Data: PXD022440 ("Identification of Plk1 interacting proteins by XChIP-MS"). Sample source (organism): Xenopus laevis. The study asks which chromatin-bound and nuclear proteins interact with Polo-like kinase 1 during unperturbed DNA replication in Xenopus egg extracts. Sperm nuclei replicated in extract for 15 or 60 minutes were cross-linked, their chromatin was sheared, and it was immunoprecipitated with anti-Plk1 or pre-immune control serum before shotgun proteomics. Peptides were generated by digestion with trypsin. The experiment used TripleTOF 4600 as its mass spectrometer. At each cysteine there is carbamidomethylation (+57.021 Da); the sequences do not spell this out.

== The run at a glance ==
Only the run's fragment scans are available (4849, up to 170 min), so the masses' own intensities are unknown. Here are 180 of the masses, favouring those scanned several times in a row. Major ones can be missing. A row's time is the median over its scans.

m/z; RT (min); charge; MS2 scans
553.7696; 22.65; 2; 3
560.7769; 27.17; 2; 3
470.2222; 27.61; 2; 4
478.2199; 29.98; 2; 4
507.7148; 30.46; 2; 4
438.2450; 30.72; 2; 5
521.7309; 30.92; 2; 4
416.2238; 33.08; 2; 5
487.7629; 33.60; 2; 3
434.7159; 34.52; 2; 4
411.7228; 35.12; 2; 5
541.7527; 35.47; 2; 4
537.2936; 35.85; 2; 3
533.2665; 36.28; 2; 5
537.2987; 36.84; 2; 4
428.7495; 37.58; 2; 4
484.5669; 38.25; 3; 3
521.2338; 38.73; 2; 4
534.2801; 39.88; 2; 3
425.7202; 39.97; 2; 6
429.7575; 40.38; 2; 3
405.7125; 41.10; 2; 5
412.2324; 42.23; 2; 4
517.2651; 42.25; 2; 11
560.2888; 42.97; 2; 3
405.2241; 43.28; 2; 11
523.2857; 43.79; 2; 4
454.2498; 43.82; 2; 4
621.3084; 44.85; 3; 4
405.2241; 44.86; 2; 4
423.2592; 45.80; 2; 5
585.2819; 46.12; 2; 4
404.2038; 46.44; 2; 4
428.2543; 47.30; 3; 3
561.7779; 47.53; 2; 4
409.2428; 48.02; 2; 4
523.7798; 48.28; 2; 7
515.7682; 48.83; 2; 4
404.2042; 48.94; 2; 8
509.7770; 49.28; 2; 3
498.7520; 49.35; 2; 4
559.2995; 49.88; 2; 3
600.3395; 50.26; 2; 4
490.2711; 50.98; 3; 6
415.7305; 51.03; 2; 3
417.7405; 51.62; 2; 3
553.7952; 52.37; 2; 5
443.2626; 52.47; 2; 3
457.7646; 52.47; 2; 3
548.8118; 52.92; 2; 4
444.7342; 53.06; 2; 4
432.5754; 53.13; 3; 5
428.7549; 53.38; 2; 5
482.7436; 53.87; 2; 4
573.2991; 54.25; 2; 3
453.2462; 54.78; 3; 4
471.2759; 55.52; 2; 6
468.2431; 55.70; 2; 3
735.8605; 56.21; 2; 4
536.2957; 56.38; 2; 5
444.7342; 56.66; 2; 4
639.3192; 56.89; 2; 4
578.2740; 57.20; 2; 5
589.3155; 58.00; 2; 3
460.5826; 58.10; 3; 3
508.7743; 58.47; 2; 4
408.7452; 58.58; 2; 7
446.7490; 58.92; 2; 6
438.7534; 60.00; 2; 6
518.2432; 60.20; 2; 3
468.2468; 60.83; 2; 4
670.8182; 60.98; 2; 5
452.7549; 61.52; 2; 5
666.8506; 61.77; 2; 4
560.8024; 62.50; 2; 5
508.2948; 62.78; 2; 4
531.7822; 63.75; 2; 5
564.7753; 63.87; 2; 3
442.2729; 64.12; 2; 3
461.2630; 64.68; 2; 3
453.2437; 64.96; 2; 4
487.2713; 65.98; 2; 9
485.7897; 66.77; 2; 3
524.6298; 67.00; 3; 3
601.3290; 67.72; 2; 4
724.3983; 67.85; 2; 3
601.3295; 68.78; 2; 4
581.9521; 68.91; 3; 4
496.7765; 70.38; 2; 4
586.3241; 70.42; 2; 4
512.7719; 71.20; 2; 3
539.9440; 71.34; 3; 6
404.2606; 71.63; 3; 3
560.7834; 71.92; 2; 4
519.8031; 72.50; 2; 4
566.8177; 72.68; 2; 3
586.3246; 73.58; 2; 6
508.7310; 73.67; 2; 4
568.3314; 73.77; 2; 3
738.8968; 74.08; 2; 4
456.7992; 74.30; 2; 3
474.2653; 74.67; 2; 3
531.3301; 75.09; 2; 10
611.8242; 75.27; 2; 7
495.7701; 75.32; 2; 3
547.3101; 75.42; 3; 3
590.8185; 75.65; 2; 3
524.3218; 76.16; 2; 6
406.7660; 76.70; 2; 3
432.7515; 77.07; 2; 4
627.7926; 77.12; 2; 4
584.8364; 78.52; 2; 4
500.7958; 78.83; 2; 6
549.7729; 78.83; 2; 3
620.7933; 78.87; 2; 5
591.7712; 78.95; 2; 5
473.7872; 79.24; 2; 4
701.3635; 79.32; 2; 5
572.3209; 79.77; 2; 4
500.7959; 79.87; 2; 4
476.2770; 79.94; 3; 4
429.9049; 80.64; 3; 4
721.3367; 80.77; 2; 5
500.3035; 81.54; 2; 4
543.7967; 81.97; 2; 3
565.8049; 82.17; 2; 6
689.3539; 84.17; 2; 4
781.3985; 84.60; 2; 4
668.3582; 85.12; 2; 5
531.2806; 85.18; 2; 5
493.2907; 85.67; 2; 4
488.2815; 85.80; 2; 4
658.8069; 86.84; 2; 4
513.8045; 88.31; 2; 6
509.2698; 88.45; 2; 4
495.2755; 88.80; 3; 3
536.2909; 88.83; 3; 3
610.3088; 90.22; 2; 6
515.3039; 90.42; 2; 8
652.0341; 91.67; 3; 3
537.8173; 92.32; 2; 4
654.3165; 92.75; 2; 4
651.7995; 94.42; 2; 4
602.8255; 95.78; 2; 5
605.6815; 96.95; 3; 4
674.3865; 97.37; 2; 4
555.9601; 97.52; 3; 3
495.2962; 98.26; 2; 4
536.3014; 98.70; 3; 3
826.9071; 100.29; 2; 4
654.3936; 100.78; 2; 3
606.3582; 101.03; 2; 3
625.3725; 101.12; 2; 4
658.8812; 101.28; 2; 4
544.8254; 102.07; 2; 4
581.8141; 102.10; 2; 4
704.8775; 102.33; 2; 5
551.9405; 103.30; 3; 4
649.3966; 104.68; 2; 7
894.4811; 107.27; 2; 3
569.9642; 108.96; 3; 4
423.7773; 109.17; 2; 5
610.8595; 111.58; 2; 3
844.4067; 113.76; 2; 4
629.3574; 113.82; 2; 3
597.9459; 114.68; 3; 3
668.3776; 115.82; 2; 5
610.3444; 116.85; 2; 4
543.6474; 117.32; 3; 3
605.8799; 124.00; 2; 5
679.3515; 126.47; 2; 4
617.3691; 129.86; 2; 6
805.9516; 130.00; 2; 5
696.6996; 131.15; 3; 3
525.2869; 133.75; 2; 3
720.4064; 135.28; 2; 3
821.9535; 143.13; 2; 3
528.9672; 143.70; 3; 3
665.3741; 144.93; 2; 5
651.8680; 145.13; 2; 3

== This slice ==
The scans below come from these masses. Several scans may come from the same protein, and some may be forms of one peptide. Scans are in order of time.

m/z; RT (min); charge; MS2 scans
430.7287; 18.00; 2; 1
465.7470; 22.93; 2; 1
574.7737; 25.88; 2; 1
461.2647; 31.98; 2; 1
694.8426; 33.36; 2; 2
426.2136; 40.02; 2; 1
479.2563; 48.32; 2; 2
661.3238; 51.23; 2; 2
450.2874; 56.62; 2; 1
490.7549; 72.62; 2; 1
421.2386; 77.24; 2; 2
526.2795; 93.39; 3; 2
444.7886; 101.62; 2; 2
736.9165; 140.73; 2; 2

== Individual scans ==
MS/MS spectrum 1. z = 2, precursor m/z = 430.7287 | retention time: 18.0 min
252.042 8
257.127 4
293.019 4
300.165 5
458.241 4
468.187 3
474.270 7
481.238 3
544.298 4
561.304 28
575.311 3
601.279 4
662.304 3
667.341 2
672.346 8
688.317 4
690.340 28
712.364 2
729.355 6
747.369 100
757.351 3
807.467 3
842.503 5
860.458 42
Potential peptides:
1) IGESANAAK (99%)
Protein: Sidoreflexin (sfxn1.L, Q0IHC3)
Peak annotations: 474.270 is y5 | 561.304 is y6 +S | 690.340 is y7 +E | 747.369 is y8 +G | 729.355 is y8-H2O

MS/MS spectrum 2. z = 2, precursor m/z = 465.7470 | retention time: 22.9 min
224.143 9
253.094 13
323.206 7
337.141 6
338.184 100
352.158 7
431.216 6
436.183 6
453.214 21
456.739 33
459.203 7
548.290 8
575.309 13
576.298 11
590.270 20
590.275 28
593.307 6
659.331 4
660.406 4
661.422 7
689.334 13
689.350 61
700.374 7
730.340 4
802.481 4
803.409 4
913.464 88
Potential peptides:
1) QIVHDYR (99%)
Protein: Sidoreflexin (sfxn1.L, Q0IHC3)
Peak annotations: 338.184 is y2 +YR | 453.214 is y3 +D | 590.270 is y4 +H | 689.334 is y5 +V | 593.307 is b5 | 436.183 is y3-NH3 | 224.143 is b2-H2O | 323.206 is b3-H2O | 456.739 is p-H2O++ | 253.094 is int. HD

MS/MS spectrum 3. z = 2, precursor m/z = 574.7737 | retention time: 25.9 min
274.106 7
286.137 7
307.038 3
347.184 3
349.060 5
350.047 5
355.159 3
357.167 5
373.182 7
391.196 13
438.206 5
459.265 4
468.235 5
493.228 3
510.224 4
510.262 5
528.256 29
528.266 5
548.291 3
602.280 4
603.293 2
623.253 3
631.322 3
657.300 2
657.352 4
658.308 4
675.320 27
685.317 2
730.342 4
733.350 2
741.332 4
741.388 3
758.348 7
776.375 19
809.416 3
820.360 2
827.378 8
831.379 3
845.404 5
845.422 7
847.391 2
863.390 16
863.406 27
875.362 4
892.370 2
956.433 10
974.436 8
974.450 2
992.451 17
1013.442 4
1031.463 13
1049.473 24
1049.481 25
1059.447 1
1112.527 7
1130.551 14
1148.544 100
Potential peptides:
1) VGESTFHTDR (99%)
Protein: NADH dehydrogenase [ubiquinone] 1 alpha subcomplex subunit 13 (ndufa13.L, Q66KN4)
Peak annotations: 391.196 is y3 +TDR | 528.256 is y4 +H | 675.320 is y5 +F | 776.375 is y6 +T | 863.406 is y7 +S | 992.451 is y8 +E | 1049.473 is y9 +G | 286.137 is b3 +VGE | 758.348 is b7 | 974.436 is b9 +TD | 373.182 is y3-H2O | 845.404 is y7-H2O | 1031.463 is y9-H2O | 355.159 is b4-H2O | 1148.544 is p | 274.106 is int. GES

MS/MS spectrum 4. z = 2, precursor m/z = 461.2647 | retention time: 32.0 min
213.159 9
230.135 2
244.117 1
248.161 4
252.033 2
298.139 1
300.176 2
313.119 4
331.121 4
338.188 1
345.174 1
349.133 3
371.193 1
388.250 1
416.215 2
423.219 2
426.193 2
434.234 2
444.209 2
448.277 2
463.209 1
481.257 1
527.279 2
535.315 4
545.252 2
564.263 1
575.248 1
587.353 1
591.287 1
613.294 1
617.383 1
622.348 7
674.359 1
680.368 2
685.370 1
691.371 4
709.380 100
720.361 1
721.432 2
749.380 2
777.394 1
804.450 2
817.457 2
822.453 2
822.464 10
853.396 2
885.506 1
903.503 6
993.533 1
Potential peptides:
1) VISSSSITK (99%)
Protein: MSP domain-containing protein (XELAEV_18046289mg, A0A974H0F9)
Peak annotations: 248.161 is y2 +TK | 448.277 is y4 +SI | 535.315 is y5 +S | 622.348 is y6 +S | 709.380 is y7 +S | 822.453 is y8 +I | 213.159 is b2 +VI | 674.359 is b7 | 691.371 is y7-H2O | 804.450 is y8-H2O | 349.133 is int. SSSS

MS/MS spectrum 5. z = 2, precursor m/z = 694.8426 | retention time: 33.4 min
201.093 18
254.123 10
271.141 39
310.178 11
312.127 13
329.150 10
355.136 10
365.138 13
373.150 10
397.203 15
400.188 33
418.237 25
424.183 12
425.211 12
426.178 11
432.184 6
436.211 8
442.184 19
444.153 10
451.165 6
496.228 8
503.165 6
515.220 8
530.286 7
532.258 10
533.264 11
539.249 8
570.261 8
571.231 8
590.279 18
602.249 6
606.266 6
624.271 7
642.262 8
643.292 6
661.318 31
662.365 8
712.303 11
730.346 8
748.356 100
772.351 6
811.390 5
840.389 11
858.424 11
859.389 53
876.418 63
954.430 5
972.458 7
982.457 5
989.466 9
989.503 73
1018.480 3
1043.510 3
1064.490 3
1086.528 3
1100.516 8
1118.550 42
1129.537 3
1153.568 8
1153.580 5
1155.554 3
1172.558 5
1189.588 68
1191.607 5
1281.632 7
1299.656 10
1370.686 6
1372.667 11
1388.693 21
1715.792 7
Potential peptides:
1) AQAELQSAGDEAAK (99%)
Protein: ATP synthase F(1) complex subunit delta, mitochondrial (atp5f1d.L, Q66KY9)
Peak annotations: 418.237 is y4 | 533.264 is y5 +D | 590.279 is y6 +G | 661.318 is y7 +A | 748.356 is y8 +S | 876.418 is y9 +Q | 989.503 is y10 +L | 1118.550 is y11 +E | 1189.588 is y12 +A | 271.141 is b3 +AQA | 400.188 is b4 +E | 1100.516 is b11 | 730.346 is y8-H2O | 859.389 is y9-NH3 | 1172.558 is y12-NH3 | 954.430 is b10-NH3 | 1388.693 is p | 329.150 is int. QAE

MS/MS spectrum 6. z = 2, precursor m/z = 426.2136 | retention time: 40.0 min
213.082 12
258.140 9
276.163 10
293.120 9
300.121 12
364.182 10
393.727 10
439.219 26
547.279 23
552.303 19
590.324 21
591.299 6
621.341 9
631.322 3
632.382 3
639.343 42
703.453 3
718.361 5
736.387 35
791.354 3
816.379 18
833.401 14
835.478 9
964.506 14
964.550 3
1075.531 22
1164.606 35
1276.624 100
Potential peptides:
1) DPSLYEK (98%)
Protein: Cytochrome b-c1 complex subunit 8 (uqcrq.L, Q2TAT7)
Peak annotations: 439.219 is y3 +YEK | 552.303 is y4 +L | 639.343 is y5 +S | 736.387 is y6 +P | 300.121 is b3 +DPS

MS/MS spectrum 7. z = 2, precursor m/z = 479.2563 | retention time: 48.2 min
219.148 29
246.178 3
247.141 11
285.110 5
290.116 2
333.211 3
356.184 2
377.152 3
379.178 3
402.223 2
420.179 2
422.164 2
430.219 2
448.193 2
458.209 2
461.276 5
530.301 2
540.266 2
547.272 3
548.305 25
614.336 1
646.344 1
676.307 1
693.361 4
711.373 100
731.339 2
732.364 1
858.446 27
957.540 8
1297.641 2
Potential peptides:
1) VFYSGASVK (99%)
Protein: ATP synthase F(1) complex subunit delta, mitochondrial (atp5f1d.L, Q66KY9)
Peak annotations: 246.178 is y2 +VK | 333.211 is y3 +S | 461.276 is y5 +GA | 548.305 is y6 +S | 711.373 is y7 +Y | 356.184 is y7++ | 858.446 is y8 +F | 247.141 is b2 +VF | 530.301 is y6-H2O | 693.361 is y7-H2O | 219.148 is a2

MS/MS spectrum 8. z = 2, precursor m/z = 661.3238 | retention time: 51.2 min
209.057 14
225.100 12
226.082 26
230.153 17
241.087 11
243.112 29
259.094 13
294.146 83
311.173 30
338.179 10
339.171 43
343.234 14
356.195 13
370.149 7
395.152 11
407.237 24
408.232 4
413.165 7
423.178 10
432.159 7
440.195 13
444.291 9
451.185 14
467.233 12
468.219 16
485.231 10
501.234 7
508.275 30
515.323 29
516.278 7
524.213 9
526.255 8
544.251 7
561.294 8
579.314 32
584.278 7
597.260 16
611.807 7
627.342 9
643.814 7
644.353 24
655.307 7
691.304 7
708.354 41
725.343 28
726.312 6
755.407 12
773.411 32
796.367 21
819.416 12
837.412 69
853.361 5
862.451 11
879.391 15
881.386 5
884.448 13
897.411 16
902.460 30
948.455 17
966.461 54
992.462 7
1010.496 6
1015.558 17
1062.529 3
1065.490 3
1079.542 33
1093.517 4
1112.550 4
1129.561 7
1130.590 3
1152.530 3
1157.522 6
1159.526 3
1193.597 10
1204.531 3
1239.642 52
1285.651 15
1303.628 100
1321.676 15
Potential peptides:
1) QNLEEEATIM(+15.99)K (99%)
Protein: NADH dehydrogenase [ubiquinone] 1 alpha subcomplex subunit 13 (ndufa13.L, Q66KN4)
Peak annotations: 294.146 is y2 +M(+15.99)K | 407.237 is y3 +I | 508.275 is y4 +T | 579.314 is y5 +A | 708.354 is y6 +E | 837.412 is y7 +E | 966.461 is y8 +E | 1079.542 is y9 +L | 243.112 is b2 +QN | 356.195 is b3 +L | 485.231 is b4 +E | 230.153 is y2-CH4SO | 343.234 is y3-CH4SO | 515.323 is y5-CH4SO | 773.411 is y7-CH4SO | 225.100 is b2-H2O | 226.082 is b2-NH3 | 338.179 is b3-H2O | 339.171 is b3-NH3 | 467.233 is b4-H2O | 597.260 is b5-NH3 | 897.411 is b8-H2O | 1010.496 is b9-H2O | 1157.522 is b10-H2O | 259.094 is int. EE

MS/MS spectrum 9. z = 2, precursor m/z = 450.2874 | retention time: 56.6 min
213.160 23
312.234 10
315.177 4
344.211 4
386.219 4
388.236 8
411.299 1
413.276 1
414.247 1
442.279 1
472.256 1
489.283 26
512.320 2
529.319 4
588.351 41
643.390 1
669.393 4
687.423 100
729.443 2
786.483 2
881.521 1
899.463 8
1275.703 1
Potential peptides:
1) IVVVTGGVR (99%)
Protein: L-lactate dehydrogenase C chain (ldhc, P42121) (or a close relative)
Peak annotations: 388.236 is y4 | 489.283 is y5 +T | 588.351 is y6 +V | 687.423 is y7 +V | 344.211 is y7++ | 786.483 is y8 +V | 213.160 is b2 +IV | 312.234 is b3 +V | 411.299 is b4 +V | 472.256 is y5-NH3 | 669.393 is y7-H2O

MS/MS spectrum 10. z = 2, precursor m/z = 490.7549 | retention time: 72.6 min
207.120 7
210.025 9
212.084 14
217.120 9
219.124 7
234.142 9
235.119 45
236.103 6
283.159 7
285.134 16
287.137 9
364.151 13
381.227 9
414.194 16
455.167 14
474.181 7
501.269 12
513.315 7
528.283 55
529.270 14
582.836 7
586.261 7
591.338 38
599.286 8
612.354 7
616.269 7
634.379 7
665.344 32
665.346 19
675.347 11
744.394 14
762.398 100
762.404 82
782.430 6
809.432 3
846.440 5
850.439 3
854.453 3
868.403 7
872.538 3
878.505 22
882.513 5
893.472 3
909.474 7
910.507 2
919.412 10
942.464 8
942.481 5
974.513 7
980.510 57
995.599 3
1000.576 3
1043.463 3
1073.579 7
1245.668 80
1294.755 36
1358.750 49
Potential peptides:
1) AFPHFFSK (99%)
Protein: Cytochrome b-c1 complex subunit 8 (uqcrq.L, Q2TAT7)
Peak annotations: 234.142 is y2 +SK | 528.283 is y4 +FF | 665.344 is y5 +H | 762.398 is y6 +P | 909.474 is y7 +F | 217.120 is y2-NH3 | 744.394 is y6-H2O | 980.510 is p

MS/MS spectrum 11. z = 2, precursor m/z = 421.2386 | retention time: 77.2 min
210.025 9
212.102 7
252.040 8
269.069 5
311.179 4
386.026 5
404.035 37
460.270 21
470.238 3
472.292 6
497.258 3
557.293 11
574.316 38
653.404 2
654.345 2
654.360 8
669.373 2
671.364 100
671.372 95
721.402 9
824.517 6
Potential peptides:
1) GIPNVWR (95%)
Protein: Cytochrome b-c1 complex subunit 8 (uqcrq.L, Q2TAT7)
Peak annotations: 460.270 is y3 +VWR | 574.316 is y4 +N | 671.364 is y5 +P | 557.293 is y4-NH3 | 654.345 is y5-NH3 | 212.102 is int. PN

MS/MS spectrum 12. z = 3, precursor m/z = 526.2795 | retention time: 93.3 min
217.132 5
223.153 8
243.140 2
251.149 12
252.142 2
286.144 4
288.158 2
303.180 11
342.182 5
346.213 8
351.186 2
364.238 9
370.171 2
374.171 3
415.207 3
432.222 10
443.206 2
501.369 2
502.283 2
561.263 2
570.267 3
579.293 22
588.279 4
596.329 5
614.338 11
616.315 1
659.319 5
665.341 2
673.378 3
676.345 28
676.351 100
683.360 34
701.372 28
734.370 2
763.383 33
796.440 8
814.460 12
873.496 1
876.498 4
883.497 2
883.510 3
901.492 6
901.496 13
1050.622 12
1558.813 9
Potential peptides:
1) HIISYSLSPFEQR (99%)
Protein: Cytochrome b-c1 complex subunit 8 (uqcrq.L, Q2TAT7)
Peak annotations: 303.180 is y2 +QR | 432.222 is y3 +E | 579.293 is y4 +F | 676.345 is y5 +P | 763.383 is y6 +S | 251.149 is b2 +HI | 364.238 is b3 +I | 614.338 is b5 +SY | 701.372 is b6 +S | 351.186 is b6++ | 814.460 is b7 +L | 901.492 is b8 +S | 659.319 is y5-NH3 | 217.132 is b4-H2O++ | 596.329 is b5-H2O | 683.360 is b6-H2O | 342.182 is b6-H2O++ | 796.440 is b7-H2O | 223.153 is a2 | 873.496 is a8 | 288.158 is int. SLS

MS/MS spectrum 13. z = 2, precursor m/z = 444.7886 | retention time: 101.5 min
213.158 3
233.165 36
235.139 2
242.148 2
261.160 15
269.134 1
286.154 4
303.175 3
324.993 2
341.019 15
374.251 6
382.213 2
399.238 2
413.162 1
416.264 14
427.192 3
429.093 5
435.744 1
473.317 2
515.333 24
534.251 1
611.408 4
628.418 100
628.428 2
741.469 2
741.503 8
Potential peptides:
1) FLIVIQR (45%)
2) FLIIVQR (30%)
3) something else (25%)
The peaks leave doubt about the order of one residue pair.
Peak annotations for the leading candidate: 303.175 is y2 +QR | 416.264 is y3 +I | 515.333 is y4 +V | 628.418 is y5 +I | 741.503 is y6 +L | 261.160 is b2 +FL | 374.251 is b3 +I | 473.317 is b4 +V | 286.154 is y2-NH3 | 399.238 is y3-NH3 | 233.165 is a2

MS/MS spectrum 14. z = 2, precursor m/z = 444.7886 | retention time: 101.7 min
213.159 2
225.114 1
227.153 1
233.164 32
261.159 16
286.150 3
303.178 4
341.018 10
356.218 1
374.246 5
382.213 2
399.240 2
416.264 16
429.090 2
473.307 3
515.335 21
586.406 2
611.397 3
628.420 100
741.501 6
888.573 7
Potential peptides:
1) FLIIVQR (75%)
2) FLIVIQR (20%)
The peaks leave doubt about the order of one residue pair.
Protein: High-affinity lysophosphatidic acid receptor (P79945), if the peptide is right
Peak annotations for the leading candidate: 303.178 is y2 +QR | 515.335 is y4 +IV | 628.420 is y5 +I | 741.501 is y6 +L | 261.159 is b2 +FL | 374.246 is b3 +I | 586.406 is b5 +IV | 286.150 is y2-NH3 | 611.397 is y5-NH3 | 233.164 is a2 | 888.573 is p | 213.159 is int. IV

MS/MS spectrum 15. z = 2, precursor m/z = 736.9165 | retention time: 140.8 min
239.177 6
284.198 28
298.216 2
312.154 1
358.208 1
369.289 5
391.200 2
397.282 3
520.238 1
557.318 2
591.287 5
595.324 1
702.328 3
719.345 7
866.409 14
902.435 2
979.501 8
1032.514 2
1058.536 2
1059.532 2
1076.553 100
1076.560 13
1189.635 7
Potential peptides:
1) VALLPLFQAETDR (99%)
Protein: NADH dehydrogenase [ubiquinone] 1 alpha subcomplex subunit 13 (ndufa13.L, Q66KN4)
Peak annotations: 391.200 is y3 +TDR | 520.238 is y4 +E | 591.287 is y5 +A | 719.345 is y6 +Q | 866.409 is y7 +F | 979.501 is y8 +L | 1076.553 is y9 +P | 1189.635 is y10 +L | 595.324 is y10++ | 284.198 is b3 +VAL | 397.282 is b4 +L | 702.328 is y6-NH3 | 1058.536 is y9-H2O | 1059.532 is y9-NH3 | 369.289 is a4 | 298.216 is int. ALL | 557.318 is int. PLFQA

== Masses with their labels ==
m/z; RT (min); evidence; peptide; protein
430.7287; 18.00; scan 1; IGESANAAK; sfxn1.L
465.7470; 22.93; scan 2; QIVHDYR; sfxn1.L
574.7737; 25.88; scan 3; VGESTFHTDR; ndufa13.L
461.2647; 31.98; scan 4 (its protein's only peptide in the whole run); VISSSSITK; MSP domain-containing protein (A0A974H0F9) (rests on one peptide)
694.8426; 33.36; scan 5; AQAELQSAGDEAAK; atp5f1d.L
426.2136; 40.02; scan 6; DPSLYEK; uqcrq.L
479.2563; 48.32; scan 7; VFYSGASVK; atp5f1d.L
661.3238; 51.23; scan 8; QNLEEEATIM(+15.99)K; ndufa13.L
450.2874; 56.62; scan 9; IVVVTGGVR; ldhc (or a close relative)
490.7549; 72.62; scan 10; AFPHFFSK; uqcrq.L
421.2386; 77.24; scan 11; GIPNVWR; uqcrq.L
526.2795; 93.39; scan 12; HIISYSLSPFEQR; uqcrq.L
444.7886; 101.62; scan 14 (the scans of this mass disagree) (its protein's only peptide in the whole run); FLIIVQR (uncertain); High-affinity lysophosphatidic acid receptor (P79945), if the peptide is right (rests on one peptide)
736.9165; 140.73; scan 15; VALLPLFQAETDR; ndufa13.L

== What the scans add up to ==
- Scans 1 and 2: 2 peptides of Sidoreflexin (sfxn1.L, Q0IHC3). These scans cover residues 49-55 and 215-223 of its 322 residues.
- Scans 3, 8 and 15: 3 peptides of NADH dehydrogenase [ubiquinone] 1 alpha subcomplex subunit 13 (ndufa13.L, Q66KN4). These scans cover residues 69-81, 89-99 and 106-115 of its 144 residues.
- Scans 5 and 7: 2 peptides of ATP synthase F(1) complex subunit delta, mitochondrial (atp5f1d.L, Q66KY9). These scans cover residues 42-50 and 131-144 of its 162 residues.
- Scans 6, 10, 11 and 12: 4 peptides of Cytochrome b-c1 complex subunit 8 (uqcrq.L, Q2TAT7). These scans cover residues 13-40 and 74-80 of its 82 residues.